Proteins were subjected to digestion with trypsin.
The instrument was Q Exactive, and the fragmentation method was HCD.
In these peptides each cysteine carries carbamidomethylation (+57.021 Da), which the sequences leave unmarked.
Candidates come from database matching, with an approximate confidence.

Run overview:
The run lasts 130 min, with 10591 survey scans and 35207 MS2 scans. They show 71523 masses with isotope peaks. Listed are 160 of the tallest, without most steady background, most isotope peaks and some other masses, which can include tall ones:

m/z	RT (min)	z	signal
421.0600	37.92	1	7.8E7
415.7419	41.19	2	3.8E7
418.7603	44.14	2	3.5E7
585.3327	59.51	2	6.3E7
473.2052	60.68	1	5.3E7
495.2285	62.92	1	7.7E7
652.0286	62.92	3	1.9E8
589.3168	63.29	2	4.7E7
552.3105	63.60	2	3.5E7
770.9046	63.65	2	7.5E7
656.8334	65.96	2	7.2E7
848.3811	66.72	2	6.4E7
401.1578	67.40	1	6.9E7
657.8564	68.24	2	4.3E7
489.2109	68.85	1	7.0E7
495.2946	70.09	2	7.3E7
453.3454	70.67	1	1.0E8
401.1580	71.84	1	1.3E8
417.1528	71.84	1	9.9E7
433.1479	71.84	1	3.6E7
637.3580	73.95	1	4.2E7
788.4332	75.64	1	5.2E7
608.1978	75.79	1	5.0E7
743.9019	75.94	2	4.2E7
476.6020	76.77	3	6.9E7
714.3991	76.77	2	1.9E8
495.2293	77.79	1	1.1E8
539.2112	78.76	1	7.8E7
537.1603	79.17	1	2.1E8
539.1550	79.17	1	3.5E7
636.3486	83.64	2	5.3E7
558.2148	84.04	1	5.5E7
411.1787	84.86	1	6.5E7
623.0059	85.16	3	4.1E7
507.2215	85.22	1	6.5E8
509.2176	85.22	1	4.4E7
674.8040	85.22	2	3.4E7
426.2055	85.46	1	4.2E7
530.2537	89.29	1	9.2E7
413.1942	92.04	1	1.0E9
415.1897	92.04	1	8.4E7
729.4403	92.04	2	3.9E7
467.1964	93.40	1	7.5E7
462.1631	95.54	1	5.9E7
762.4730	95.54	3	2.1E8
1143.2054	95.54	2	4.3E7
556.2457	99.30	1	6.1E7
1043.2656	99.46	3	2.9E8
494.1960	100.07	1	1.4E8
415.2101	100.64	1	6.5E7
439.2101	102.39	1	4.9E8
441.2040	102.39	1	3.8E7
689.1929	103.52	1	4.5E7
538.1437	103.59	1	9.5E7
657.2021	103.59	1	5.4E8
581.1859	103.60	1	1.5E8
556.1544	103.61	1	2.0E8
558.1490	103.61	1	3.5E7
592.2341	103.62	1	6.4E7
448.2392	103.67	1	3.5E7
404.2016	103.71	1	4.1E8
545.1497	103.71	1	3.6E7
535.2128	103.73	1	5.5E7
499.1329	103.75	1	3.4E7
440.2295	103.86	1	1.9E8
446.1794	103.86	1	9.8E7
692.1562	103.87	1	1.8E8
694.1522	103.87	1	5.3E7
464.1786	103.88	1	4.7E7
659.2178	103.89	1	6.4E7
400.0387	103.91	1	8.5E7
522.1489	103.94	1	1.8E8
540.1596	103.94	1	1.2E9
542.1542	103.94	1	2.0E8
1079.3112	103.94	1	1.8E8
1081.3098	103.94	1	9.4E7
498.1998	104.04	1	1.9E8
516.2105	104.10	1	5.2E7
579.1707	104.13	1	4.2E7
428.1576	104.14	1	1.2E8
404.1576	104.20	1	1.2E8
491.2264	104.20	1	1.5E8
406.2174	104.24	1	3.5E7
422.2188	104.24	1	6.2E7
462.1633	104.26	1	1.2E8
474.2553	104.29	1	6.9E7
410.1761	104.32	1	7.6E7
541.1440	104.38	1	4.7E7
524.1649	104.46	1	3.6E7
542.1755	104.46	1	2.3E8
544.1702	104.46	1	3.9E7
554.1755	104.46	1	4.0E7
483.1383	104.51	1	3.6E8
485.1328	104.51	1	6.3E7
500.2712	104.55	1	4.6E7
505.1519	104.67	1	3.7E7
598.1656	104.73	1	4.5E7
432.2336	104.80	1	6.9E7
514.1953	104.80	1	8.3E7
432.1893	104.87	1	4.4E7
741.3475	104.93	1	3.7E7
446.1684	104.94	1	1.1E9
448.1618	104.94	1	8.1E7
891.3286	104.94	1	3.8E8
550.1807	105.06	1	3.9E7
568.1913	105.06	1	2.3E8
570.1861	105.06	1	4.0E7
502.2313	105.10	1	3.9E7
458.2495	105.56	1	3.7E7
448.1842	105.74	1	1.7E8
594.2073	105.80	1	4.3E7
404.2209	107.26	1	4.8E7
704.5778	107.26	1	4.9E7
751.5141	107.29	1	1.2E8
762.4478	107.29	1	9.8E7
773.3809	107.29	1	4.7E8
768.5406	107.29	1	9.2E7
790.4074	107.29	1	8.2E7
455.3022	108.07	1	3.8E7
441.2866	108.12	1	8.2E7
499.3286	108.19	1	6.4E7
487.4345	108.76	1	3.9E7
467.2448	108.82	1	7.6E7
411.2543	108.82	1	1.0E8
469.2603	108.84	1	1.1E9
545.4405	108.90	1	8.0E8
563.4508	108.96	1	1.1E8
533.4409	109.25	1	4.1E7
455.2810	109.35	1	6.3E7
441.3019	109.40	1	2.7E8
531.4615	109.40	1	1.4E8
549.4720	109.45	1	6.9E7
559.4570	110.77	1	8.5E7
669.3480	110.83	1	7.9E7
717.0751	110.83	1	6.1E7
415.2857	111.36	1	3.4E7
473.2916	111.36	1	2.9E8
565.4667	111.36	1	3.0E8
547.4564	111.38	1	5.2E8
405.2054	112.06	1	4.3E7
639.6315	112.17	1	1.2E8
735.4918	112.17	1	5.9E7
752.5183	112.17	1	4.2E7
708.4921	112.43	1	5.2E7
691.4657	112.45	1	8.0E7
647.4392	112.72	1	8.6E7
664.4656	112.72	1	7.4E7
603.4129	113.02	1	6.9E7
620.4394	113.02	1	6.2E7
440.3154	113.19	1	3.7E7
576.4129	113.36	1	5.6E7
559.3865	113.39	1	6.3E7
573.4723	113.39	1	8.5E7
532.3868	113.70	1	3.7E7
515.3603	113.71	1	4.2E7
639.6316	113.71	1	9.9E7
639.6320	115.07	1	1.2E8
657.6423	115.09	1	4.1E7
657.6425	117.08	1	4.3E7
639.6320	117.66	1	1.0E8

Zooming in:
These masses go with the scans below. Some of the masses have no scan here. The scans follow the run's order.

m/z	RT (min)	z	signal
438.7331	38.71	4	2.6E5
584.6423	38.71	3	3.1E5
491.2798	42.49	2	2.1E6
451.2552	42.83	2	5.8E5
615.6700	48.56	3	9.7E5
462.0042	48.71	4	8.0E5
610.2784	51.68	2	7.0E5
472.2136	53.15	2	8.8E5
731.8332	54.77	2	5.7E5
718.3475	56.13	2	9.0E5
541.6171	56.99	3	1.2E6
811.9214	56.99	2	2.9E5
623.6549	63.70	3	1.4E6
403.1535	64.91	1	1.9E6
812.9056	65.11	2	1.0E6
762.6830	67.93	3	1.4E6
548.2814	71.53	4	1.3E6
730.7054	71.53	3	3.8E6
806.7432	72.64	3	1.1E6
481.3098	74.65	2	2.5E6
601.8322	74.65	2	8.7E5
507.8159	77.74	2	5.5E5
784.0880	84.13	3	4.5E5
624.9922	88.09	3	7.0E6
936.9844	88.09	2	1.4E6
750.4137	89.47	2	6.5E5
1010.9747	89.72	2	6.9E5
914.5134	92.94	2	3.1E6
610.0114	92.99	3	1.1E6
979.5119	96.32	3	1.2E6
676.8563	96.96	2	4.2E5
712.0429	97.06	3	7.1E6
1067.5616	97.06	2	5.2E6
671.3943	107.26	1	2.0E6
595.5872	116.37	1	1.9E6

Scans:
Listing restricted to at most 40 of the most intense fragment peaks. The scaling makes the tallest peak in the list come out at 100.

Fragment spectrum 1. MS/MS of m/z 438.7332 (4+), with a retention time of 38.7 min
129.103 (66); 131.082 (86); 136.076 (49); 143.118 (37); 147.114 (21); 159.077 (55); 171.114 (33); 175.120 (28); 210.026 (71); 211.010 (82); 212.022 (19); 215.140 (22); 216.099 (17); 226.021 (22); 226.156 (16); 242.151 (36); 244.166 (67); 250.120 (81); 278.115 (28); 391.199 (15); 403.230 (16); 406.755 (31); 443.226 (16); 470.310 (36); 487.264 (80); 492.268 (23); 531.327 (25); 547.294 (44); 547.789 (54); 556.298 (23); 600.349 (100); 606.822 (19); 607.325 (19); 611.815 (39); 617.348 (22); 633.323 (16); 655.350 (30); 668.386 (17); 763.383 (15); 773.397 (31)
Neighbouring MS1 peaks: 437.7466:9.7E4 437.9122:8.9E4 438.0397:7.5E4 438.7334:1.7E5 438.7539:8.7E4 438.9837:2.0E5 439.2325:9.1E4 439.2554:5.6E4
Peak labels: 131.082 = a2 | 159.077 = b2 | 547.789 = y9-NH3^2 | 547.294 = y9-H2O^2 | 242.151 = int. AGL | 655.350 = y11^2 | 175.120 = y1 | 531.327 = y4 | 556.298 = y9^2 | 492.268 = y8^2 | 607.325 = y10^2 isotope | 606.822 = y10^2 | 668.386 = y5 | 216.099 = b3 | 403.230 = y3 | 443.226 = b5
Candidates, best first:
* SAGLNPTQSEVHKVER (99%)

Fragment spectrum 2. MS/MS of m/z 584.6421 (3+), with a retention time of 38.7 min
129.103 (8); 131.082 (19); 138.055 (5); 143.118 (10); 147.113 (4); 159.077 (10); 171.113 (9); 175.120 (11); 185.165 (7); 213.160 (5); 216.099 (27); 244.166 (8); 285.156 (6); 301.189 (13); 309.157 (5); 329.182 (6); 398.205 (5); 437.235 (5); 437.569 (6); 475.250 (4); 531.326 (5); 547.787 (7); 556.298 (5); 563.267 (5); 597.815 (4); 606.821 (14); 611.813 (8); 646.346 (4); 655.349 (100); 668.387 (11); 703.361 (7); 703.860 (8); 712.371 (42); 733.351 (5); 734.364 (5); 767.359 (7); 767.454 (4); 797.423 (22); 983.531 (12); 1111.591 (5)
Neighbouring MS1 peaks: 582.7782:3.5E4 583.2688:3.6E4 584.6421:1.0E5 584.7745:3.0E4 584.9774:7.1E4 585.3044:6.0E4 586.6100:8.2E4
Same neutral mass as scan 1, in a different charge state and at about the same time. Recurring here: that scan's b2, b3, y1, y4, y5, y9^2, y10^2 and y11^2.
Peak labels: 655.349 = y11^2 | 712.371 = y12^2 | 216.099 = b3 | 797.423 = y14^2 | 131.082 = a2 | 606.821 = y10^2 | 301.189 = a4 | 983.531 = y8 | 668.387 = y5 | 175.120 = y1 | 159.077 = b2 | 143.118 = int. GL-CO | 171.113 = int. GL | 703.860 = y12-NH3^2 | 547.787 = y9-NH3^2 | 703.361 = y12-H2O^2 | 329.182 = b4 | 285.156 = int. GLN | 531.326 = y4 | 1111.591 = y9 | 556.298 = y9^2 | 646.346 = y11-H2O^2 | 597.815 = y10-H2O^2 | 767.454 = y6
Candidates, best first:
* SAGLNPTQSEVHKVER (99%)

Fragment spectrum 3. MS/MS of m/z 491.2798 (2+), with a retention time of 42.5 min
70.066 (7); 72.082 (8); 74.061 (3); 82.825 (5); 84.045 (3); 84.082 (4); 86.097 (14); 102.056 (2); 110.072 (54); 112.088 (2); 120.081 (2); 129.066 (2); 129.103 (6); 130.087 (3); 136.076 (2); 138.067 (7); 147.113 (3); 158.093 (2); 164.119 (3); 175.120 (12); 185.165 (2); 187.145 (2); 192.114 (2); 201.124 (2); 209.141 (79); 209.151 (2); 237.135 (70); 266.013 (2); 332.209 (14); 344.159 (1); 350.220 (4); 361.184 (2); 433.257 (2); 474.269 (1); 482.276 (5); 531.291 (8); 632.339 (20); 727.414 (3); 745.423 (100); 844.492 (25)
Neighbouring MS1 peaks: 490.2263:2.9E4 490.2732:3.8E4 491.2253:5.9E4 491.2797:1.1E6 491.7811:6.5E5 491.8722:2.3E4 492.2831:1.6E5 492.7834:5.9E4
Peak labels: 745.423 = y7 | 209.141 = a2 | 237.135 = b2 | 110.072 = imm. H | 844.492 = y8 | 632.339 = y6 | 86.097 = imm. L/I | 332.209 = b3-H2O | 175.120 = y1 | 531.291 = y5 | 72.082 = imm. V | 482.276 = p-H2O^2 | 350.220 = b3 | 84.045 = imm. E-H2O | 74.061 = imm. T | 727.414 = y7-H2O | 102.056 = imm. E | 158.093 = y1-NH3 | 361.184 = y3 | 112.088 = imm. R-NH3 | 433.257 = b4-H2O | 474.269 = y4 | 344.159 = y3-NH3
Candidates, best first:
* HVLTGLGER (99%)

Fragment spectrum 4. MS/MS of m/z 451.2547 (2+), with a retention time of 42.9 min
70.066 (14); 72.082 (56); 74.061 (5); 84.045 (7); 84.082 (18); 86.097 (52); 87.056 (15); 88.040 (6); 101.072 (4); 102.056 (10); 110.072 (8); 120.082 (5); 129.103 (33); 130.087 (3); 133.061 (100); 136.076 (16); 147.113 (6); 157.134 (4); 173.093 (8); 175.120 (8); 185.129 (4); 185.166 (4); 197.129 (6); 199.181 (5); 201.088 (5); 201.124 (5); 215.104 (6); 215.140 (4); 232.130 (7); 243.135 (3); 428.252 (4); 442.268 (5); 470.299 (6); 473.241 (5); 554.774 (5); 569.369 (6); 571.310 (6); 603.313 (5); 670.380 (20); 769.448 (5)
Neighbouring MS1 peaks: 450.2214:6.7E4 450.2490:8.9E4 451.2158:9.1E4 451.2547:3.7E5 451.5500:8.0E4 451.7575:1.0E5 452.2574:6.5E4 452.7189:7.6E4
Peak labels: 133.061 = y1 | 72.082 = imm. V | 86.097 = imm. L/I | 670.380 = b6 | 84.082 = imm. K-NH3 | 87.056 = imm. N | 102.056 = imm. E | 173.093 = a2 | 232.130 = y2 | 84.045 = imm. E-H2O | 571.310 = b5 | 215.104 = y2-NH3 | 470.299 = int. KIEV | 769.448 = b7 | 201.088 = b2 | 442.268 = b4 | 215.140 = int. IE-CO | 243.135 = int. IE
Candidates, best first:
* AEKIEVVN (98%)

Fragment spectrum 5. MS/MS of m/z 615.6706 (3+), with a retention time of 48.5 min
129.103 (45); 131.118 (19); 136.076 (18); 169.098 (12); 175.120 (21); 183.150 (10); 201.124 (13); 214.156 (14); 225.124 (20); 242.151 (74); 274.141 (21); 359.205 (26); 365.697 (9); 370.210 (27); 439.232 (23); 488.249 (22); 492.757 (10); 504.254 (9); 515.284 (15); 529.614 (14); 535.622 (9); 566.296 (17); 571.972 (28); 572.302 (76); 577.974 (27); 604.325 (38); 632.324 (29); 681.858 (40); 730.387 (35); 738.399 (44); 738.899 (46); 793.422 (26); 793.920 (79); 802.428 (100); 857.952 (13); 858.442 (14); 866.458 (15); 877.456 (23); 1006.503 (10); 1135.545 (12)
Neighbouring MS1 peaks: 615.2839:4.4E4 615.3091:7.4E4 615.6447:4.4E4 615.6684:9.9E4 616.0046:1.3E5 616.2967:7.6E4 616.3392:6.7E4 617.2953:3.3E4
Peak labels: 802.428 = y14^2 | 793.920 = y14-NH3^2 | 242.151 = b2 | 738.899 = y13^2 isotope | 738.399 = y13^2 | 681.858 = y12^2 | 730.387 = y7 | 632.324 = y11^2 | 577.974 = y15^3 | 370.210 = b3 | 793.422 = y14-H2O^2 | 359.205 = y3 | 439.232 = y8^2 | 877.456 = y8 | 488.249 = y4 | 175.120 = y1 | 225.124 = b2-NH3 | 866.458 = y15^2 | 214.156 = a2 | 857.952 = y15-NH3^2 | 1135.545 = y10 | 1006.503 = y9 | 365.697 = y7^2
Candidates, best first:
* IQQLVKEEFGGKEPSR (99%)

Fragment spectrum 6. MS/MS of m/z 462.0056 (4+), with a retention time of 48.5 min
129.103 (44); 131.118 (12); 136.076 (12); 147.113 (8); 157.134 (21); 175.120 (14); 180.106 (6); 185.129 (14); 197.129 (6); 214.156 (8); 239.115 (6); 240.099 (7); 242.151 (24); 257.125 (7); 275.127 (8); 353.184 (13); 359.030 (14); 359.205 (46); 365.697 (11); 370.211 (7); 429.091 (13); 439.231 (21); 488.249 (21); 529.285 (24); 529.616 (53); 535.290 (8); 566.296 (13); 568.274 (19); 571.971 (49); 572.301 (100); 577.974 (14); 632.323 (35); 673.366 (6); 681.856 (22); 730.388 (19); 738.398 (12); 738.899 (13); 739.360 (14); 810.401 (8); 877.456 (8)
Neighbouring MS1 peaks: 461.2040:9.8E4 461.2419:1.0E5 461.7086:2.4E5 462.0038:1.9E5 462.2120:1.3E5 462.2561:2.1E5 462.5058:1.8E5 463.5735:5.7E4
The same neutral mass as scan 5, at another charge and at about the same time. Recurring here: scan 5's y7, y7^2, y8, y8^2, y11^2, y12^2, y13^2 and y15^3.
Peak labels: 359.205 = y3 | 632.323 = y11^2 | 242.151 = b2 | 681.856 = y12^2 | 488.249 = y4 | 439.231 = y8^2 | 730.388 = y7 | 568.274 = y10^2 | 577.974 = y15^3 | 175.120 = y1 | 353.184 = b3-NH3 | 738.899 = y13^2 isotope | 738.398 = y13^2 | 365.697 = y7^2 | 214.156 = a2 | 535.290 = y14^3 | 877.456 = y8 | 370.211 = b3 | 257.125 = int. QQ | 180.106 = y3^2 | 673.366 = y6
Candidates, best first:
* IQQLVKEEFGGKEPSR (99%)

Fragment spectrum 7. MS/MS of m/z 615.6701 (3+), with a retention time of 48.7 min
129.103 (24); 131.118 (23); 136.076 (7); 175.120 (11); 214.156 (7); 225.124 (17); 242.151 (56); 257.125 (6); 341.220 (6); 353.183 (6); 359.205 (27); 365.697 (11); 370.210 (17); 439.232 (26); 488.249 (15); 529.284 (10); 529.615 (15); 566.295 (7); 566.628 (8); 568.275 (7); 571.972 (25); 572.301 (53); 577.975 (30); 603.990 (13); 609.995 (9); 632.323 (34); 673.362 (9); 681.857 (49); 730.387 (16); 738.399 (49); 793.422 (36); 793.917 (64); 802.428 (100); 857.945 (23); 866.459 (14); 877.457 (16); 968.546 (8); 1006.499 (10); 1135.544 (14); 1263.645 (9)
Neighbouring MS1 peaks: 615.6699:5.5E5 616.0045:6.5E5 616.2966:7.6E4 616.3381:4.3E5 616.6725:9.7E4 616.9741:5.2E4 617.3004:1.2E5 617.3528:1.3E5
Same precursor as scan 5 and at about the same time. Recurring here: that scan's y9, y10, y11^2, y12^2, y13^2, y14^2, y15^2 and y15^3.
Peak labels: 802.428 = y14^2 | 793.917 = y14-NH3^2 | 242.151 = b2 | 738.399 = y13^2 | 681.857 = y12^2 | 793.422 = y14-H2O^2 | 632.323 = y11^2 | 577.975 = y15^3 | 359.205 = y3 | 439.232 = y8^2 | 857.945 = y15-NH3^2 | 370.210 = b3 | 225.124 = b2-NH3 | 730.387 = y7 | 877.457 = y8 | 488.249 = y4 | 1135.544 = y10 | 866.459 = y15^2 | 175.120 = y1 | 365.697 = y7^2 | 1006.499 = y9 | 673.362 = y6 | 609.995 = p-NH3^3 | 1263.645 = y11 | 968.546 = b8 | 568.275 = y10^2 | 214.156 = a2 | 341.220 = int. QLV | 257.125 = int. QQ | 353.183 = b3-NH3
Candidates, best first:
* IQQLVKEEFGGKEPSR (99%)

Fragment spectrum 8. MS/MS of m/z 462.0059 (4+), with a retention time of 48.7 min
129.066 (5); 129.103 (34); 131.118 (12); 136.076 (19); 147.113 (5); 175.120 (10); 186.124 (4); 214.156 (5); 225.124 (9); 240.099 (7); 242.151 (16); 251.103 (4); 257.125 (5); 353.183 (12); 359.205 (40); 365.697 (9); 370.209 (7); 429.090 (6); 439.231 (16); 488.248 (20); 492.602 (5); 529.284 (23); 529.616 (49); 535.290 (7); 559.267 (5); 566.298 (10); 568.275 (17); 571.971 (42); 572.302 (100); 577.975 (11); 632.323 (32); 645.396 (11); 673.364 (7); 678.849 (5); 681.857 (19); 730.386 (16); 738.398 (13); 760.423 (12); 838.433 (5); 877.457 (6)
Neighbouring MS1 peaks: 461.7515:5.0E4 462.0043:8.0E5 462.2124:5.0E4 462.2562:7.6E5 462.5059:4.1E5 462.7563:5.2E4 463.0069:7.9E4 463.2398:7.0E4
Same precursor as scan 6 and at about the same time. The peaks in common include that scan's y8, y8^2, y10^2, y11^2, y12^2, y13^2, y14^3 and y15^3.
Peak labels: 359.205 = y3 | 632.323 = y11^2 | 488.248 = y4 | 681.857 = y12^2 | 568.275 = y10^2 | 439.231 = y8^2 | 730.386 = y7 | 242.151 = b2 | 738.398 = y13^2 | 353.183 = b3-NH3 | 577.975 = y15^3 | 175.120 = y1 | 365.697 = y7^2 | 225.124 = y6^3 | 673.364 = y6 | 370.209 = b3 | 535.290 = y14^3 | 877.457 = y8 | 214.156 = a2 | 559.267 = y10-H2O^2 | 492.602 = y13^3 | 257.125 = int. QQ | 186.124 = int. GK
Candidates, best first:
* IQQLVKEEFGGKEPSR (99%)

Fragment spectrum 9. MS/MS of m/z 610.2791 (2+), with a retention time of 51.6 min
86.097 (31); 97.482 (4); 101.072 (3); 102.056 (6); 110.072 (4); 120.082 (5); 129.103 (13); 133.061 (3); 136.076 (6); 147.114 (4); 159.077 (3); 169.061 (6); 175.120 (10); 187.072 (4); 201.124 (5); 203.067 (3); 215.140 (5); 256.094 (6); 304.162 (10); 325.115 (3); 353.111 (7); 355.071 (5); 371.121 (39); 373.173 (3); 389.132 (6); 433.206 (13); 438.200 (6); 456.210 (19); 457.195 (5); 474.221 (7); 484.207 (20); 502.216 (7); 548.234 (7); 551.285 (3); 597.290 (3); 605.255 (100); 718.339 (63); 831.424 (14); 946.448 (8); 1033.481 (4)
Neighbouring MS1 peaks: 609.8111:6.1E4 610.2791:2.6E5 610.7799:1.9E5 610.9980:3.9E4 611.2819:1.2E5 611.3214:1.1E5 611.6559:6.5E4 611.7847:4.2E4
Peak labels: 605.255 = y5 | 718.339 = y6 | 371.121 = b4-H2O | 86.097 = imm. L/I | 484.207 = b5-H2O | 831.424 = y7 | 433.206 = y3 | 304.162 = y2 | 175.120 = y1 | 946.448 = y8 | 474.221 = a5 | 502.216 = b5 | 548.234 = y4 | 102.056 = a1 | 389.132 = b4 | 169.061 = b2-H2O | 256.094 = b3-H2O | 187.072 = b2 | 1033.481 = y9 | 159.077 = a2 | 597.290 = b6-H2O | 373.173 = int. GSDL | 203.067 = int. SD
Candidates, best first:
* EGSDLLGDEER (99%)

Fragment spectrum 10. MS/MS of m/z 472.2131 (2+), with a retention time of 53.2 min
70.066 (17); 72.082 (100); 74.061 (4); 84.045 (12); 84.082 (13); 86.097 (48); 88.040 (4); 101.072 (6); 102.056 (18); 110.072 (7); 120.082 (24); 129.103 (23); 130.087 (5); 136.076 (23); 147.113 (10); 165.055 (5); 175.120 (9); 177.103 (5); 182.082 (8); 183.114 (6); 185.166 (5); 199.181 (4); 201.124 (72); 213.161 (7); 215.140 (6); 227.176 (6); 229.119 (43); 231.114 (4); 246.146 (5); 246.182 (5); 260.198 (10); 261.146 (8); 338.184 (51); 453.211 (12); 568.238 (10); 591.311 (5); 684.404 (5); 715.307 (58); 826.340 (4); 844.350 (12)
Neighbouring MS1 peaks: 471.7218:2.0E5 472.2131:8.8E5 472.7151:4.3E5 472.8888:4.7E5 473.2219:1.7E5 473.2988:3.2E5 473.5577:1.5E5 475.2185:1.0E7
Peak labels: 72.082 = imm. V | 201.124 = a2 | 715.307 = y5 | 338.184 = y2 | 229.119 = b2 | 120.082 = imm. F | 136.076 = imm. Y | 102.056 = imm. E | 453.211 = y3 | 844.350 = y6 | 84.045 = imm. E-H2O | 568.238 = y4 | 175.120 = y1 | 88.040 = imm. D | 826.340 = y6-H2O
Candidates, best first:
* VEFDDYR (99%)

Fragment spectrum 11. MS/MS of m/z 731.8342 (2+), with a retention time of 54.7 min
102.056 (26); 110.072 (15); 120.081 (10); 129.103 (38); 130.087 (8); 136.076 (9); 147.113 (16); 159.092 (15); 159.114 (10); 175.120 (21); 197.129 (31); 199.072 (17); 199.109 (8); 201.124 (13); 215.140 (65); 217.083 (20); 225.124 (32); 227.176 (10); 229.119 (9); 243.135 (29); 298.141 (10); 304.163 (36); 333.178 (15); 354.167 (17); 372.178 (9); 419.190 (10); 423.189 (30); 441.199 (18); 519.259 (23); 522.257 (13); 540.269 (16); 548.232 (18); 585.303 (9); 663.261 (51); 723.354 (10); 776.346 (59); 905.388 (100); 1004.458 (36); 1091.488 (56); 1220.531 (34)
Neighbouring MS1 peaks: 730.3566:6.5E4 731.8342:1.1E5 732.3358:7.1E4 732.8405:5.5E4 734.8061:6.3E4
Peak labels: 905.388 = y7 | 215.140 = a2 | 776.346 = y6 | 1091.488 = y9 | 663.261 = y5 | 1004.458 = y8 | 304.163 = y2 | 1220.531 = y10 | 225.124 = b2-H2O | 243.135 = b2 | 102.056 = a1 | 175.120 = y1 | 217.083 = int. ES | 441.199 = b4-H2O | 548.232 = y4 | 199.072 = int. ES-H2O | 354.167 = b3-H2O | 540.269 = b5-H2O | 201.124 = int. VE-CO | 419.190 = y3 | 372.178 = b3 | 229.119 = int. VE
Candidates, best first:
* ELESVEIDEDER (99%)

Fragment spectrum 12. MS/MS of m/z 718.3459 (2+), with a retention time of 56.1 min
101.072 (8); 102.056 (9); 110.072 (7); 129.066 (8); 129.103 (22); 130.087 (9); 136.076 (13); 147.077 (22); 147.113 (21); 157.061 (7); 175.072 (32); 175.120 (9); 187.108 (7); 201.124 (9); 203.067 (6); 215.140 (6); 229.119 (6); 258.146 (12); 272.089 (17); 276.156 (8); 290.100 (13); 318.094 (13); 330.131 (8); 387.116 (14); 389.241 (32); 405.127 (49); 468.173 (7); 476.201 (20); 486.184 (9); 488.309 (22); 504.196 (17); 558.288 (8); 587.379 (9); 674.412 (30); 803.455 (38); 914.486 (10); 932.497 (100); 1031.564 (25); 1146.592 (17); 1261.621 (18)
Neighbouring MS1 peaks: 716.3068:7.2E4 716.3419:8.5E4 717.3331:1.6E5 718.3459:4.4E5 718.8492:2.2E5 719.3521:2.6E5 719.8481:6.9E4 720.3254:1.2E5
Peak labels: 932.497 = y8 | 405.127 = b4 | 803.455 = y7 | 175.072 = b2 | 389.241 = y3 | 674.412 = y6 | 1031.564 = y9 | 129.103 = y1-H2O | 147.077 = a2 | 488.309 = y4 | 147.113 = y1 | 476.201 = a5 | 1261.621 = y11 | 1146.592 = y10 | 504.196 = b5 | 272.089 = b3-H2O | 387.116 = b4-H2O | 318.094 = int. SDD | 290.100 = b3 | 258.146 = y2-H2O | 914.486 = y8-H2O | 201.124 = int. VE-CO | 486.184 = b5-H2O | 102.056 = imm. E | 587.379 = y5 | 130.087 = y1-NH3 | 276.156 = y2 | 330.131 = int. DDV | 187.108 = int. SV | 157.061 = b2-H2O | 229.119 = int. VE | 203.067 = int. SD
Candidates, best first:
* SSDDVEESVVLEK (99%)

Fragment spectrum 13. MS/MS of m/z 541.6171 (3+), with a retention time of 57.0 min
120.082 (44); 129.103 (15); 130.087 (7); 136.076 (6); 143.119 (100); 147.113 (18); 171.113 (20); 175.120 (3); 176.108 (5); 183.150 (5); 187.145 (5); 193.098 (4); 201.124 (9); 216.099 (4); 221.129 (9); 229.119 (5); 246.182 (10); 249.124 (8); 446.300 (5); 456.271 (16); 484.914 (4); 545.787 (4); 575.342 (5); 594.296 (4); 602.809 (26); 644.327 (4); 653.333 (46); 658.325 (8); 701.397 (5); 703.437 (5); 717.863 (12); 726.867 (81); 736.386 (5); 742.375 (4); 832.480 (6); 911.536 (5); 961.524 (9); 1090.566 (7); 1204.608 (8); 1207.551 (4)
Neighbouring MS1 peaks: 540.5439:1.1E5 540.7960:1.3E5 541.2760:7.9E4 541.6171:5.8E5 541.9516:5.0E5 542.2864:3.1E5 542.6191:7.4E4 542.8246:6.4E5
Peak labels: 143.119 = a2 | 726.867 = y12^2 | 653.333 = y11^2 | 120.082 = imm. F | 602.809 = y10^2 | 171.113 = b2 | 147.113 = y1 | 129.103 = y1-H2O | 717.863 = y12-H2O^2 | 246.182 = y2 | 221.129 = int. FT-CO | 961.524 = y8 | 201.124 = int. SI | 1204.608 = y10 | 249.124 = int. FT | 130.087 = y1-NH3 | 1090.566 = y9 | 832.480 = y7 | 703.437 = y6 | 575.342 = y5 | 446.300 = y4 | 594.296 = y10-NH3^2 | 644.327 = y11-H2O^2 | 216.099 = int. TN | 484.914 = y12^3 | 545.787 = y9^2
Candidates, best first:
* GIFTNEEEKESIVK (99%)

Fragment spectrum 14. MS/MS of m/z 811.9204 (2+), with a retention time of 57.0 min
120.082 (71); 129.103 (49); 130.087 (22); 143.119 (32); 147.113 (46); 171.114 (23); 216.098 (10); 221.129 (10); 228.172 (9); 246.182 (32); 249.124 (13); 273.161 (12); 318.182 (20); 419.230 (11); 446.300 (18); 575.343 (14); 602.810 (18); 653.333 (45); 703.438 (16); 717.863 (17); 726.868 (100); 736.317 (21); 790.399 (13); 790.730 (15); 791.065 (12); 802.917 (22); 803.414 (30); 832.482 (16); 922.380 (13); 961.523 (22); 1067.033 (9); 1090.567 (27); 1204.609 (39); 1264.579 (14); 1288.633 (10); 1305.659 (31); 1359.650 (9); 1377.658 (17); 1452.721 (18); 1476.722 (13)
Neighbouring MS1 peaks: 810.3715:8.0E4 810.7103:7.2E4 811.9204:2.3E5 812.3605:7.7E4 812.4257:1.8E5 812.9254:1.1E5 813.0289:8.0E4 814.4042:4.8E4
The same neutral mass as scan 13, in a different charge state and at about the same time. Recurring here: that scan's y6, y7, y8, y9, y10, y10^2, y11^2 and y12^2.
Peak labels: 726.868 = y12^2 | 120.082 = imm. F | 129.103 = y1-H2O | 147.113 = y1 | 653.333 = y11^2 | 1204.609 = y10 | 143.119 = a2 | 246.182 = y2 | 1305.659 = y11 | 803.414 = p-NH3^2 | 1090.567 = y9 | 171.114 = b2 | 130.087 = y1-NH3 | 961.523 = y8 | 802.917 = p-H2O^2 | 318.182 = b3 | 602.810 = y10^2 | 1452.721 = y12 | 446.300 = y4 | 717.863 = y12-H2O^2 | 1377.658 = b12 | 832.482 = y7 | 703.438 = y6 | 575.343 = y5 | 1264.579 = b11 | 249.124 = int. FT | 1476.722 = b13 | 419.230 = b4 | 221.129 = int. FT-CO | 1288.633 = y11-NH3 | 216.098 = int. TN | 228.172 = y2-H2O | 1359.650 = b12-H2O
Candidates, best first:
* GIFTNEEEKESIVK (99%)

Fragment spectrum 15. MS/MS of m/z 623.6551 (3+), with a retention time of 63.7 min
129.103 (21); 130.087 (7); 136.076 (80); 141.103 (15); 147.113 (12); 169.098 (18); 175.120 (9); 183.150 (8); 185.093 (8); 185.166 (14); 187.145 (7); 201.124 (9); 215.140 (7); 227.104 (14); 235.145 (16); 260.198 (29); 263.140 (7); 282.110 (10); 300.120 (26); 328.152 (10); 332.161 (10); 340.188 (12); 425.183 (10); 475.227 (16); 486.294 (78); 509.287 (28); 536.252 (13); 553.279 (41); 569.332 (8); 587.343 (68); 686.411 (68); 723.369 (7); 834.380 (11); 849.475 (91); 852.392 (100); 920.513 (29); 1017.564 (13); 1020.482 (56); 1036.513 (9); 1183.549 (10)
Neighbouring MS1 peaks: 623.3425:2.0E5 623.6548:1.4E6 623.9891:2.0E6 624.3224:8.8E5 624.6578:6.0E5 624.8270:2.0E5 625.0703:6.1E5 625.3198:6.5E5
Peak labels: 852.392 = b7 | 849.475 = y7 | 136.076 = imm. Y | 486.294 = y4 | 686.411 = y6 | 587.343 = y5 | 1020.482 = b9 | 553.279 = b4 | 920.513 = y8 | 260.198 = y2 | 509.287 = y9^2 | 300.120 = int. PSD | 129.103 = y1-H2O | 169.098 = int. PA | 475.227 = b8^2 | 235.145 = int. YV-CO | 141.103 = int. PA-CO | 227.104 = int. PE | 1017.564 = y9 | 536.252 = b4-NH3 | 147.113 = y1 | 340.188 = int. PEI | 834.380 = b7-H2O | 332.161 = int. FPS | 1183.549 = b10 | 425.183 = int. NYF | 282.110 = int. PSD-H2O | 328.152 = int. TPE | 201.124 = int. VT | 185.093 = int. PS | 569.332 = y5-H2O | 723.369 = y13-H2O^2 | 130.087 = y1-NH3 | 263.140 = int. YV
Candidates, best first:
* KNYFPSDPAYVTPEIK (99%)

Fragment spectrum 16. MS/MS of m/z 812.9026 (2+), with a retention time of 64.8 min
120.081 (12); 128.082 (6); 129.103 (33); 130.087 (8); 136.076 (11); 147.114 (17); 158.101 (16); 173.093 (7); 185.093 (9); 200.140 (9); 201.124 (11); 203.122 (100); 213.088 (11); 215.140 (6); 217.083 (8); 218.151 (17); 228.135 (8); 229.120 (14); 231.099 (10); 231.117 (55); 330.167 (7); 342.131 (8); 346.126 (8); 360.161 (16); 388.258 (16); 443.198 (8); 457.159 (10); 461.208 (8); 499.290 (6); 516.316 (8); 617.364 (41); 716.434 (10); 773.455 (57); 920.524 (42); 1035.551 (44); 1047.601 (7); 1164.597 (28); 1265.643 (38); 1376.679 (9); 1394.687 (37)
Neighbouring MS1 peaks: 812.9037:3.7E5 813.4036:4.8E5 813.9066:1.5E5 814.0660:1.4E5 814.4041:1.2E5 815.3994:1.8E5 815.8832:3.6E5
Peak labels: 203.122 = a2 | 773.455 = y8 | 231.117 = b2 | 1035.551 = y10 | 920.524 = y9 | 617.364 = y6 | 1265.643 = y12 | 1394.687 = y13 | 129.103 = y1-H2O | 1164.597 = y11 | 147.114 = y1 | 218.151 = y2 | 388.258 = y4 | 360.161 = b3 | 229.120 = int. VE | 120.081 = imm. F | 201.124 = y2-NH3 | 213.088 = int. ET-H2O | 716.434 = y7 | 231.099 = int. ET | 1376.679 = y13-H2O | 200.140 = y2-H2O | 443.198 = b4-H2O | 346.126 = int. TED | 461.208 = b4 | 130.087 = y1-NH3 | 516.316 = y5 | 330.167 = int. VET | 499.290 = y5-NH3
Candidates, best first:
* MVETEDFGVTQGLAK (99%)

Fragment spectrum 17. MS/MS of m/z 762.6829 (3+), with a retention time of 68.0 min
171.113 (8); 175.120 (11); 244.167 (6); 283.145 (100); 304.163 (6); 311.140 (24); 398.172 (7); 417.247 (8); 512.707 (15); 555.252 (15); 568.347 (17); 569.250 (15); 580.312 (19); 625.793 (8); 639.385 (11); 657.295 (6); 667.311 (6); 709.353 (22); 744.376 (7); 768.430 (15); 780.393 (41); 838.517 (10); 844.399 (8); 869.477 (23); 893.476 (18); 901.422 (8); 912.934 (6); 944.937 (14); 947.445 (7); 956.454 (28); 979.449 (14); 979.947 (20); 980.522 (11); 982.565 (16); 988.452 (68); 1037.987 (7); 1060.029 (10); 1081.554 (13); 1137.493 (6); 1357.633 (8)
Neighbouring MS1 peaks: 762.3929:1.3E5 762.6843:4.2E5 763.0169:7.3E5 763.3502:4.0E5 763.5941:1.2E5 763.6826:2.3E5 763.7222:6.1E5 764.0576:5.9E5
Peak labels: 283.145 = a2 | 988.452 = y17^2 | 780.393 = y6 | 956.454 = y17-CH4SO^2 | 311.140 = b2 | 709.353 = y5 | 979.947 = y17-NH3^2 | 580.312 = y4 | 893.476 = y7 | 944.937 = y16^2 | 979.449 = y17-H2O^2 | 1081.554 = y9 | 175.120 = y1 | 1357.633 = y11 | 844.399 = y14^2 | 901.422 = y15^2 | 417.247 = y3 | 398.172 = b3 | 304.163 = y2 | 912.934 = y16-CH4SO^2
Candidates, best first:
* FYSSNSDKEM(ox)TSLAEYIER (99%)

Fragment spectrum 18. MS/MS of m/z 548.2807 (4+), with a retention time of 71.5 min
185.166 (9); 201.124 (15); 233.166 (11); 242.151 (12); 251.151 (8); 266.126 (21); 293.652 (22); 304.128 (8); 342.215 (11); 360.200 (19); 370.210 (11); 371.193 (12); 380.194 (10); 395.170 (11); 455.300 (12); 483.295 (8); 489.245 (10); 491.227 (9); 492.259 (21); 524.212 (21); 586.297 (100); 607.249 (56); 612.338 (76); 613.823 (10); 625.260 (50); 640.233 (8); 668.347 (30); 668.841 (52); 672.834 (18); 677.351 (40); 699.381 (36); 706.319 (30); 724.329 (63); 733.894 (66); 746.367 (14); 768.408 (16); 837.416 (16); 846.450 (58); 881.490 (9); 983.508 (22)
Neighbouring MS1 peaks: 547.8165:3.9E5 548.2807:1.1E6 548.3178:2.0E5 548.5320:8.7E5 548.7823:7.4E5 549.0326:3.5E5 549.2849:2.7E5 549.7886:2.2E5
Peak labels: 586.297 = y5 | 733.894 = y12^2 | 724.329 = b6 | 846.450 = y7 | 607.249 = b5-H2O | 668.841 = y11-NH3^2 | 625.260 = b5 | 677.351 = y11^2 | 699.381 = y6 | 706.319 = b6-H2O | 668.347 = y11-H2O^2 | 293.652 = y5^2 | 983.508 = y8 | 492.259 = y8^2 | 524.212 = b4 | 266.126 = b2 | 360.200 = y3 | 672.834 = b11^2 | 837.416 = b7 | 201.124 = int. TV | 746.367 = b12^2 | 371.193 = int. IQE | 242.151 = int. IQ | 395.170 = b3 | 380.194 = int. ELH | 489.245 = y4 | 251.151 = int. LH | 304.128 = b5-H2O^2
Candidates, best first:
* HQEETVIQELHFLPEQGR (99%)

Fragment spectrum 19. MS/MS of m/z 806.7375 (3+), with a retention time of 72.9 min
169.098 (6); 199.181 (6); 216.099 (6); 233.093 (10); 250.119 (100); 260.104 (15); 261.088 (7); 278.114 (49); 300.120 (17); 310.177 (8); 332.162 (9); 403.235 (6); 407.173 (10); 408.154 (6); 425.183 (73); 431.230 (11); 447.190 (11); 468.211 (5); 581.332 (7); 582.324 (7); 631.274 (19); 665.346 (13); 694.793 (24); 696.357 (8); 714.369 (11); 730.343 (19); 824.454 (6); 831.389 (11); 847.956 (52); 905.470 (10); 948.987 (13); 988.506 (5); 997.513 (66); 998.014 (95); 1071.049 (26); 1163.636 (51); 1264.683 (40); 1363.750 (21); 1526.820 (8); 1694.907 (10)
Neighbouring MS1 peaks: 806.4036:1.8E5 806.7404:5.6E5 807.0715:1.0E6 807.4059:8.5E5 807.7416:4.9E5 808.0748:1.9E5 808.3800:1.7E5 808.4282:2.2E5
Peak labels: 250.119 = a2 | 998.014 = y18^2 isotope | 425.183 = b3 | 997.513 = y18^2 | 847.956 = y15^2 | 1163.636 = y10 | 278.114 = b2 | 1264.683 = y11 | 1071.049 = y19^2 | 1363.750 = y12 | 631.274 = int. PSDPAY | 300.120 = int. PSD | 260.104 = b2-H2O | 665.346 = y18^3 | 948.987 = y17^2 | 714.369 = y19^3 | 447.190 = int. FPSD | 431.230 = int. PAYV | 1694.907 = y15 | 407.173 = b3-H2O | 905.470 = y16^2 | 332.162 = int. FPS | 310.177 = y2 | 1526.820 = y13 | 696.357 = y6 | 261.088 = b2-NH3 | 581.332 = y5 | 582.324 = y10^2 | 408.154 = b3-NH3 | 824.454 = y7 | 169.098 = int. PA | 468.211 = int. PSDPA | 988.506 = y18-H2O^2
Candidates, best first:
* NYFPSDPAYVTPEIKDSLAYK (99%)

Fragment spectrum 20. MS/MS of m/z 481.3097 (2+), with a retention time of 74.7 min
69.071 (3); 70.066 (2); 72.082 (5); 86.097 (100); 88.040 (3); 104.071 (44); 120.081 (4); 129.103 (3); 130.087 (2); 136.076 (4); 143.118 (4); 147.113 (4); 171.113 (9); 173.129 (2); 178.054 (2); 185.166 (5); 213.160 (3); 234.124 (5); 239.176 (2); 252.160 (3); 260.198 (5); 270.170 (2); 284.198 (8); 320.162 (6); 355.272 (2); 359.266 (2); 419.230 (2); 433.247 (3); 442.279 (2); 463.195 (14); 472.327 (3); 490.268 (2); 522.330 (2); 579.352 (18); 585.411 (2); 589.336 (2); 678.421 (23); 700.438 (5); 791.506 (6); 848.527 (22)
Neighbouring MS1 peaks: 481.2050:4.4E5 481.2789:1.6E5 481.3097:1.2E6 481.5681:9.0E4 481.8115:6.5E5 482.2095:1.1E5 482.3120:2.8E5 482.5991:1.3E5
Peak labels: 86.097 = imm. L/I | 678.421 = y6 | 848.527 = y8 | 579.352 = y5 | 171.113 = b2 | 284.198 = b3 | 791.506 = y7 | 320.162 = int. VGY | 185.166 = int. IV-CO | 260.198 = y2 | 72.082 = imm. V | 147.113 = y1 | 143.118 = a2 | 136.076 = imm. Y | 129.103 = y1-H2O | 433.247 = int. IVGY | 213.160 = int. IV | 359.266 = y3 | 522.330 = y4 | 419.230 = int. VGYV | 130.087 = y1-NH3
Candidates, best first:
* IGIVGYVLK (99%)

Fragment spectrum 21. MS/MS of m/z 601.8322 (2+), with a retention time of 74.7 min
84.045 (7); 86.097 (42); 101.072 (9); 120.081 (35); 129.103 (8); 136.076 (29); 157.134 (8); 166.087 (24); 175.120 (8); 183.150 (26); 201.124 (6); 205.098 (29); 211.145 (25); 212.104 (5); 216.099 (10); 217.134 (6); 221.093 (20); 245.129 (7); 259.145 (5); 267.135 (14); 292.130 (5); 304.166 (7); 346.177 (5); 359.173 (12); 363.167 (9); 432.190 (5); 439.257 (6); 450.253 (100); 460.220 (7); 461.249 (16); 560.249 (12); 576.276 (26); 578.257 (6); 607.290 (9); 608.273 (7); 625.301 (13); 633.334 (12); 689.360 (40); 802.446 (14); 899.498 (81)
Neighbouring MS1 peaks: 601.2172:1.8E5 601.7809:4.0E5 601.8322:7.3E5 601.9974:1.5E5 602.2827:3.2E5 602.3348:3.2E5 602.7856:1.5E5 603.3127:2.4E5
Peak labels: 450.253 = y9^2 | 899.498 = y9 | 86.097 = imm. L/I | 689.360 = y7 | 120.081 = imm. F | 205.098 = b2 | 183.150 = int. PL-CO | 576.276 = y6 | 211.145 = int. PL | 461.249 = y5 | 802.446 = y8 | 216.099 = int. GGT | 175.120 = y1 | 304.166 = b3 | 439.257 = int. PLLD
Candidates, best first:
* FGVPLLDGGTAR (98%)

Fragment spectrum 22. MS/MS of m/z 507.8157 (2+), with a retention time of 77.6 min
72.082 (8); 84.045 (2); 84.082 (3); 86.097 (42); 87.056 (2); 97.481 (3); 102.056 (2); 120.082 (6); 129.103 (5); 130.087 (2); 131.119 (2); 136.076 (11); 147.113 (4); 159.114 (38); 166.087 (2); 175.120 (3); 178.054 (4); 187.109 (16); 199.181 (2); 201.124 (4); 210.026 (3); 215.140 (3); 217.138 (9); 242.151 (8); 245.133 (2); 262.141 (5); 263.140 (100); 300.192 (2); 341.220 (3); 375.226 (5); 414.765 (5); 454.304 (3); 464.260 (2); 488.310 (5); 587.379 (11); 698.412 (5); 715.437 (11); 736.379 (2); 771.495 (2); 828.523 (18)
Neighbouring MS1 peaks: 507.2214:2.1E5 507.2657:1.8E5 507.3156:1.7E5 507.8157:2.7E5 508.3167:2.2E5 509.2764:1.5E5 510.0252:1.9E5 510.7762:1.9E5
Peak labels: 86.097 = imm. L/I | 159.114 = a2 | 828.523 = y7 | 187.109 = b2 | 587.379 = y5 | 715.437 = y6 | 72.082 = imm. V | 242.151 = int. IQ | 698.412 = y6-NH3 | 414.765 = y7^2 | 488.310 = y4 | 129.103 = y1-H2O | 375.226 = y3 | 262.141 = y2 | 147.113 = y1 | 341.220 = int. VIQ | 84.082 = imm. K-NH3 | 454.304 = int. IQVL | 130.087 = y1-NH3 | 300.192 = b3 | 84.045 = imm. Q-NH3
Candidates, best first:
* SVIQVLIDK (99%)

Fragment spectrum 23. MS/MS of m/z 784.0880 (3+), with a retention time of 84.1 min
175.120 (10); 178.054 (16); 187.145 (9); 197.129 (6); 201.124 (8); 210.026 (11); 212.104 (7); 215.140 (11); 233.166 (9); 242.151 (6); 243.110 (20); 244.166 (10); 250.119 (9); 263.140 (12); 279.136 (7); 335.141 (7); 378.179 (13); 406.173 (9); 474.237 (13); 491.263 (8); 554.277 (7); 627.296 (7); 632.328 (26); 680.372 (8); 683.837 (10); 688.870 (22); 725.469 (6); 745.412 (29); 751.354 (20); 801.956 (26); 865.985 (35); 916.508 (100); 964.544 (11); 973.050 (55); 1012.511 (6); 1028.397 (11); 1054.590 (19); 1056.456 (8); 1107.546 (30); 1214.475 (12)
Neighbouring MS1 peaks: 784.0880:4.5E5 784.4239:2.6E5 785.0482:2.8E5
Peak labels: 916.508 = y17^2 | 973.050 = y18^2 | 865.985 = y16^2 | 1107.546 = y11 | 745.412 = y14^2 | 801.956 = y15^2 | 632.328 = y12^2 | 688.870 = y13^2 | 243.110 = b3 | 1054.590 = y19^2 | 378.179 = a4 | 215.140 = int. LT | 964.544 = y18-NH3^2 | 175.120 = y1 | 406.173 = b4 | 187.145 = int. LT-CO | 680.372 = y6 | 554.277 = y11^2 | 242.151 = int. QI | 197.129 = int. LT-H2O
Candidates, best first:
* GANYLTQILLRPGASDLTGSFR (90%)

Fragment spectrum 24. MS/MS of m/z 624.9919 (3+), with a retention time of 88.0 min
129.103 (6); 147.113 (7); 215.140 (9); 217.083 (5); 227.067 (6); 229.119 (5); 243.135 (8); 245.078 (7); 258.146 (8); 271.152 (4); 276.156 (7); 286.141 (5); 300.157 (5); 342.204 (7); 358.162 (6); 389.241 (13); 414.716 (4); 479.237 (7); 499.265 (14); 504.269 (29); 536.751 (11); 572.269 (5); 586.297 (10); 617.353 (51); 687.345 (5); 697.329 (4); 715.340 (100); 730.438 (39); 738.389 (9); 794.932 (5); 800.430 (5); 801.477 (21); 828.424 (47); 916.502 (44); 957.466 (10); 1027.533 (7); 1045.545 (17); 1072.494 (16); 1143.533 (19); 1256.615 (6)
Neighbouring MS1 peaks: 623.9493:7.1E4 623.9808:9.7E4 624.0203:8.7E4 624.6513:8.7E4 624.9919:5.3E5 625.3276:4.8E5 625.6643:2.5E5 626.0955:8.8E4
Peak labels: 715.340 = b6 | 617.353 = y5 | 828.424 = b7 | 916.502 = y8 | 730.438 = y6 | 504.269 = y4 | 801.477 = y7 | 1143.533 = b10 | 1045.545 = y9 | 1072.494 = b9 | 499.265 = b4 | 389.241 = y3 | 536.751 = b9^2 | 957.466 = b8 | 586.297 = b5 | 215.140 = int. EL-CO | 243.135 = int. EL | 258.146 = y2-H2O | 1027.533 = y9-H2O | 147.113 = y1 | 276.156 = y2 | 245.078 = int. ED | 342.204 = int. LID | 479.237 = b8^2 | 358.162 = int. LED | 129.103 = y1-H2O | 1256.615 = b11 | 227.067 = int. ED-H2O | 300.157 = int. DAL | 800.430 = a7 | 572.269 = b10^2 | 229.119 = int. LN(deam) | 217.083 = int. SE | 687.345 = a6 | 271.152 = b2 | 697.329 = b6-H2O | 414.716 = b7^2
Candidates, best first:
* NRLN(deam)SELEDALIDLEK (85%)
* N(deam)RLNSELEDALIDLEK (10%)
The site of the modification is ambiguous.

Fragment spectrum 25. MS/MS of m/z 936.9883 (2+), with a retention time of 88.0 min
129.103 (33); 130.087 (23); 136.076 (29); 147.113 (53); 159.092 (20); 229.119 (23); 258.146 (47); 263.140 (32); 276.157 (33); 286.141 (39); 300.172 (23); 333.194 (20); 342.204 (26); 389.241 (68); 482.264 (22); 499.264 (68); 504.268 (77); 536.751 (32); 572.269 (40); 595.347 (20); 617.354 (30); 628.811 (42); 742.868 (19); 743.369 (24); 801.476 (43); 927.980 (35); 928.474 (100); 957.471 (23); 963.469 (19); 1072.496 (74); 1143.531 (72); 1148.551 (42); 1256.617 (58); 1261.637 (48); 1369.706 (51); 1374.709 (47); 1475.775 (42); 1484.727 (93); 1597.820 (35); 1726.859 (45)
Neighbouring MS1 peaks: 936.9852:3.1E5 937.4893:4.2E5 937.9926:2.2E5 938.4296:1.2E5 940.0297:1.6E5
Same neutral mass as scan 24, at another charge and at about the same time. Recurring here: that scan's b10^2, b11, y1, y2, y3, y4, y5 and y7.
Peak labels: 928.474 = p-NH3^2 | 1484.727 = b13 | 504.268 = y4 | 1072.496 = b9 | 1143.531 = b10 | 389.241 = y3 | 499.264 = b4 | 1256.617 = b11 | 147.113 = y1 | 1369.706 = b12 | 1374.709 = y12 | 258.146 = y2-H2O | 1726.859 = b15 | 801.476 = y7 | 628.811 = b11^2 | 572.269 = b10^2 | 927.980 = p-H2O^2 | 1597.820 = b14 | 276.157 = y2 | 129.103 = y1-H2O | 536.751 = b9^2 | 617.354 = y5 | 342.204 = int. LID | 743.369 = b13^2 isotope | 957.471 = b8 | 229.119 = int. LN(deam) | 130.087 = y1-NH3 | 742.868 = b13^2
Candidates, best first:
* NRLN(deam)SELEDALIDLEK (85%)
* N(deam)RLNSELEDALIDLEK (10%)
The site of the modification is ambiguous.

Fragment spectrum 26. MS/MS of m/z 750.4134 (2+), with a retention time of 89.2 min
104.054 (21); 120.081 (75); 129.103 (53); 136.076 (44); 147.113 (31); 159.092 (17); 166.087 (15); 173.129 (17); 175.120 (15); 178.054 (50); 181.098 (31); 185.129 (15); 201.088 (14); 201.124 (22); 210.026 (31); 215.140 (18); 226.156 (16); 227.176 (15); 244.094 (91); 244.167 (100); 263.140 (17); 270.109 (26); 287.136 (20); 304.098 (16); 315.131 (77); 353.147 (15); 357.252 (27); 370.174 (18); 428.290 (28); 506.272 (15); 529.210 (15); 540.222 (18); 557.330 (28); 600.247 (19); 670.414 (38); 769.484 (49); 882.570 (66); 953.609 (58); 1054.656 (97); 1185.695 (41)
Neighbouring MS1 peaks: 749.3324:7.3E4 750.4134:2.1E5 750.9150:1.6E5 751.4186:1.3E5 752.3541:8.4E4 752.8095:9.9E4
Peak labels: 244.167 = y2 | 1054.656 = y10 | 244.094 = b3 | 315.131 = b4 | 882.570 = y8 | 953.609 = y9 | 129.103 = y1-H2O | 769.484 = y7 | 1185.695 = y11 | 670.414 = y6 | 147.113 = y1 | 428.290 = y4 | 557.330 = y5 | 357.252 = y3 | 104.054 = imm. M | 287.136 = a4 | 600.247 = b7-H2O | 226.156 = y2-H2O | 529.210 = b6-H2O | 185.129 = int. AL | 201.088 = int. EA
Candidates, best first:
* GDAAMTALVLEALPK (99%)

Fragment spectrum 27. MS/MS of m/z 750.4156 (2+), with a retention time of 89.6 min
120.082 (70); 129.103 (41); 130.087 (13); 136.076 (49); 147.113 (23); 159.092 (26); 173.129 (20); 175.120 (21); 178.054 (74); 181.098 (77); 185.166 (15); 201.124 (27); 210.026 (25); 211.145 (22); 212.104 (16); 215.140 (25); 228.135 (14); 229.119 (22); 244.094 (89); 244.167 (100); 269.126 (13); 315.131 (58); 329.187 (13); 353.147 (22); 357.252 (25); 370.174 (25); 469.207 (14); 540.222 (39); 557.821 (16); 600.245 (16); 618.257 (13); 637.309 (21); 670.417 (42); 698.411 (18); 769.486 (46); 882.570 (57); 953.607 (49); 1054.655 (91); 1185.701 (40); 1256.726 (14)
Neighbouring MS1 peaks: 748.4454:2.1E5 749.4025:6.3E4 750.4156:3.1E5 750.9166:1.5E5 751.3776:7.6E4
The same precursor as scan 26 and at about the same time. The peaks in common include scan 26's y2, y3, y6, y7, y8, y9, y10 and y11.
Peak labels: 244.167 = y2 | 1054.655 = y10 | 244.094 = b3 | 315.131 = b4 | 882.570 = y8 | 953.607 = y9 | 769.486 = y7 | 670.417 = y6 | 129.103 = y1-H2O | 1185.701 = y11 | 357.252 = y3 | 147.113 = y1 | 211.145 = int. LP | 600.245 = b7-H2O | 1256.726 = y12 | 130.087 = y1-NH3 | 618.257 = b7
Candidates, best first:
* GDAAMTALVLEALPK (99%)

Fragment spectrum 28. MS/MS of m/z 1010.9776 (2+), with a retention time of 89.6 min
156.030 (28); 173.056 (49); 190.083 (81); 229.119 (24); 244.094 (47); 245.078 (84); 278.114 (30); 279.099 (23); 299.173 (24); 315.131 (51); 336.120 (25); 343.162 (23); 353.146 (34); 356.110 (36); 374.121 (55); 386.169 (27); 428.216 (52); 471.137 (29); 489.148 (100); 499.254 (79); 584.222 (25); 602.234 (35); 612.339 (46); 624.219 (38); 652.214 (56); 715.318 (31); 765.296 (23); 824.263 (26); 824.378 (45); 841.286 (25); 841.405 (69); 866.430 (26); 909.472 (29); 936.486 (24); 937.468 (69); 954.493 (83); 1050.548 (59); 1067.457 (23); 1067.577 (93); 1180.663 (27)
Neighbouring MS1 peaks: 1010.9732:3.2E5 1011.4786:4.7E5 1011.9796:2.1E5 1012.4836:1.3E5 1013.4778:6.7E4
Peak labels: 489.148 = int. DEED | 1067.577 = b10 | 245.078 = int. DE | 954.493 = b9 | 190.083 = y2 | 499.254 = b5 | 841.405 = b8 | 937.468 = b9-NH3 | 1050.548 = b10-NH3 | 374.121 = int. DEE | 428.216 = b4 | 315.131 = int. NEA | 173.056 = y2-NH3 | 244.094 = int. NE | 612.339 = b6 | 824.378 = b8-NH3 | 356.110 = int. DEE-H2O | 353.146 = y3 | 278.114 = int. YN | 1180.663 = b11 | 824.263 = y7-NH3 | 841.286 = y7 | 336.120 = y3-NH3 | 299.173 = b3 | 936.486 = b9-H2O | 229.119 = int. DL | 343.162 = int. LND | 1067.457 = y9 | 279.099 = int. DY
Candidates, best first:
* AINEALNDLLIDEEDYNG (99%)

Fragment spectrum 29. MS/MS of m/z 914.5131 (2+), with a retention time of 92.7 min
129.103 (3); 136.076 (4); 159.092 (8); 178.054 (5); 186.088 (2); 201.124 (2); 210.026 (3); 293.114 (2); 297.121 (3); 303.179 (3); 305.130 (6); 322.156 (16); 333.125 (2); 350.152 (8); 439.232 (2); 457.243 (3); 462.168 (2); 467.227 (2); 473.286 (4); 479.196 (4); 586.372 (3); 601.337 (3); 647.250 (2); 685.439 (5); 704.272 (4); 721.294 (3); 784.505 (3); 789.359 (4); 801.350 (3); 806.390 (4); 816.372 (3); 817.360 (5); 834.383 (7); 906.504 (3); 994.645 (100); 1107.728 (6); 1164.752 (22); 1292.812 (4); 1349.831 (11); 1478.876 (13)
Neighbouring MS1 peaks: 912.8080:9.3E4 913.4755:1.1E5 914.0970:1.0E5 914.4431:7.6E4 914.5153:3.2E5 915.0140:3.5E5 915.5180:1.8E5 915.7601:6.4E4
Peak labels: 994.645 = y10 | 1164.752 = y12 | 322.156 = a2 | 1478.876 = y15 | 1349.831 = y14 | 159.092 = imm. W | 350.152 = b2 | 834.383 = b7 | 1107.728 = y11 | 685.439 = y7 | 817.360 = b7-NH3 | 806.390 = a7 | 479.196 = b3 | 473.286 = y5 | 1292.812 = y13 | 136.076 = imm. Y | 704.272 = b6-NH3 | 303.179 = y3 | 784.505 = y8 | 586.372 = y6 | 721.294 = b6 | 816.372 = b7-H2O | 186.088 = int. GQ | 293.114 = int. YE | 647.250 = b5-NH3
Candidates, best first:
* WYEGQGIPLVVIAVAGR (99%)

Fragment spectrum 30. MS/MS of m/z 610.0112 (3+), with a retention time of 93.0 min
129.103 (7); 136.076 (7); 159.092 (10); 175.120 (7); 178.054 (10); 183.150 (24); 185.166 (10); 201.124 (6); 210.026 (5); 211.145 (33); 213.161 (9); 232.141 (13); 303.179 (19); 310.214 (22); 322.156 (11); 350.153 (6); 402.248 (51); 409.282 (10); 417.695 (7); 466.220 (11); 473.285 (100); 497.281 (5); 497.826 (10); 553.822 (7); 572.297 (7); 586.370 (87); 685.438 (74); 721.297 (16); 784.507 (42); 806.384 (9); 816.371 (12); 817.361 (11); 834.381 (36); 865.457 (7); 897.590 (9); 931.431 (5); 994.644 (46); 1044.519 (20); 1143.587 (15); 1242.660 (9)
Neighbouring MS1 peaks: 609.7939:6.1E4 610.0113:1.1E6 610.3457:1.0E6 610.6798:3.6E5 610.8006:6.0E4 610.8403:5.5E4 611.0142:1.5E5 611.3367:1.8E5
The same neutral mass as scan 29, in a different charge state and at about the same time. The peaks in common include scan 29's b6, b7, y3, y5, y6, y7, y8 and y10.
Peak labels: 473.285 = y5 | 586.370 = y6 | 685.438 = y7 | 402.248 = y4 | 994.644 = y10 | 784.507 = y8 | 834.381 = b7 | 211.145 = int. IP | 183.150 = int. IP-CO | 310.214 = int. PLV | 1044.519 = b9 | 303.179 = y3 | 721.297 = b6 | 1143.587 = b10 | 232.141 = y2 | 816.371 = b7-H2O | 322.156 = a2 | 817.361 = b7-NH3 | 497.826 = y10^2 | 185.166 = int. LV-CO | 409.282 = int. PLVV | 159.092 = imm. W | 897.590 = y9 | 213.161 = int. LV | 806.384 = a7 | 1242.660 = b11 | 175.120 = y1 | 136.076 = imm. Y | 350.153 = b2 | 931.431 = b8
Candidates, best first:
* WYEGQGIPLVVIAVAGR (99%)

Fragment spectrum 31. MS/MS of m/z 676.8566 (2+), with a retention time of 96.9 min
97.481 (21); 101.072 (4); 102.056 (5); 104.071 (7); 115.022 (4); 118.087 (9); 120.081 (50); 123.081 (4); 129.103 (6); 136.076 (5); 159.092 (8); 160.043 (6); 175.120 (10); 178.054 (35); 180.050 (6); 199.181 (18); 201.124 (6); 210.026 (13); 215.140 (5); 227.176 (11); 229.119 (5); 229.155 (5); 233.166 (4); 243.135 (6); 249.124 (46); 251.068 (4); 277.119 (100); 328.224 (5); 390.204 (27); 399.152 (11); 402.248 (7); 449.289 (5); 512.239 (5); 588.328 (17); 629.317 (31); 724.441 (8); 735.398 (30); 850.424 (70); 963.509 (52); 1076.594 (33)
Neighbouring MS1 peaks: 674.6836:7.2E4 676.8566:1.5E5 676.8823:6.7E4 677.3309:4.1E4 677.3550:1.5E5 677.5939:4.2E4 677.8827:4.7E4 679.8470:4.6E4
Peak labels: 277.119 = b2 | 850.424 = y6 | 963.509 = y7 | 120.081 = imm. F | 249.124 = a2 | 1076.594 = y8 | 735.398 = y5 | 390.204 = b3 | 199.181 = int. LL-CO | 588.328 = y4 | 227.176 = int. LL | 175.120 = y1 | 159.092 = imm. W | 402.248 = y3 | 201.124 = int. LD-CO | 243.135 = int. EL | 102.056 = imm. E | 215.140 = int. EL-CO | 229.119 = int. LD
Candidates, best first:
* FELLDFWNLR (99%)

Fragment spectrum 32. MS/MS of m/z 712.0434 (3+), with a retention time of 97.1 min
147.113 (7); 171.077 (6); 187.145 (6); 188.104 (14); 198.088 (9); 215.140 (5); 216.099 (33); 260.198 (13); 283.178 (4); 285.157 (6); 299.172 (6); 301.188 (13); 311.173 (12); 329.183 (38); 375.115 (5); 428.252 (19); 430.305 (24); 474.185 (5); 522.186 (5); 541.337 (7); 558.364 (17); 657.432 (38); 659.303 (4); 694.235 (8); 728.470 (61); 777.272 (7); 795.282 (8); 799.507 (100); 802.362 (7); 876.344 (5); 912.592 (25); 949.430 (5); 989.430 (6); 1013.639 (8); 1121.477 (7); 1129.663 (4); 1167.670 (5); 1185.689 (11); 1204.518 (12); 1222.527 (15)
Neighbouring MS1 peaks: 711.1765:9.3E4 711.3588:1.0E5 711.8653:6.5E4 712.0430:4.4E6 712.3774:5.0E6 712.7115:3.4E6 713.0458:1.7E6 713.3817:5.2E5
Peak labels: 799.507 = y8 | 728.470 = y7 | 657.432 = y6 | 329.183 = b3 | 216.099 = b2 | 912.592 = y9 | 430.305 = y4 | 428.252 = b4 | 558.364 = y5 | 1222.527 = b12 | 188.104 = a2 | 301.188 = a3 | 260.198 = y2 | 1204.518 = b12-H2O | 311.173 = b3-H2O | 1185.689 = y12 | 198.088 = b2-H2O | 1013.639 = y10 | 1121.477 = b11 | 802.362 = b8 | 147.113 = y1 | 541.337 = y5-NH3 | 989.430 = b10-NH3 | 285.157 = int. VQG | 187.145 = y3^2 | 299.172 = int. AVQ | 1167.670 = y12-H2O | 215.140 = int. TL | 375.115 = int. GSDD | 949.430 = b9
Candidates, best first:
* NTLVGSDDFGDTLAAVQGLLK (99%)

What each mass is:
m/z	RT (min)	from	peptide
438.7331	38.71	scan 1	SAGLNPTQSEVHKVER
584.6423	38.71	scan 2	SAGLNPTQSEVHKVER
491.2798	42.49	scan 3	HVLTGLGER
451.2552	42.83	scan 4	AEKIEVVN
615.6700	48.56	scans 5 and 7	IQQLVKEEFGGKEPSR
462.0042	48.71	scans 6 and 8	IQQLVKEEFGGKEPSR
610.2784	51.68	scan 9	EGSDLLGDEER
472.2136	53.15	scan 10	VEFDDYR
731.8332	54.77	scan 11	ELESVEIDEDER
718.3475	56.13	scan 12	SSDDVEESVVLEK
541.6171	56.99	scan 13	GIFTNEEEKESIVK
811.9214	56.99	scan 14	GIFTNEEEKESIVK
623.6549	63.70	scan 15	KNYFPSDPAYVTPEIK
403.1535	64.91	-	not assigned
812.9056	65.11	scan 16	MVETEDFGVTQGLAK
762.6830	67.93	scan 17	FYSSNSDKEM(ox)TSLAEYIER
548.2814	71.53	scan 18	HQEETVIQELHFLPEQGR
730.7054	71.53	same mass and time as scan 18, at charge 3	HQEETVIQELHFLPEQGR
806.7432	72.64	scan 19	NYFPSDPAYVTPEIKDSLAYK
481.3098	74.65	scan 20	IGIVGYVLK
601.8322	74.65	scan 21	FGVPLLDGGTAR
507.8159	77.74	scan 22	SVIQVLIDK
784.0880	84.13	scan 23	GANYLTQILLRPGASDLTGSFR
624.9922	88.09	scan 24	NRLN(deam)SELEDALIDLEK (site uncertain)
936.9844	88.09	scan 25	NRLN(deam)SELEDALIDLEK (site uncertain)
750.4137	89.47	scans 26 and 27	GDAAMTALVLEALPK
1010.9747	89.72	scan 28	AINEALNDLLIDEEDYNG
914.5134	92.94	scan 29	WYEGQGIPLVVIAVAGR
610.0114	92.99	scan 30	WYEGQGIPLVVIAVAGR
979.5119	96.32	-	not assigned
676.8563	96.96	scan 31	FELLDFWNLR
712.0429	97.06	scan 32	NTLVGSDDFGDTLAAVQGLLK
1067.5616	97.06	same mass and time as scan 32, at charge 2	NTLVGSDDFGDTLAAVQGLLK
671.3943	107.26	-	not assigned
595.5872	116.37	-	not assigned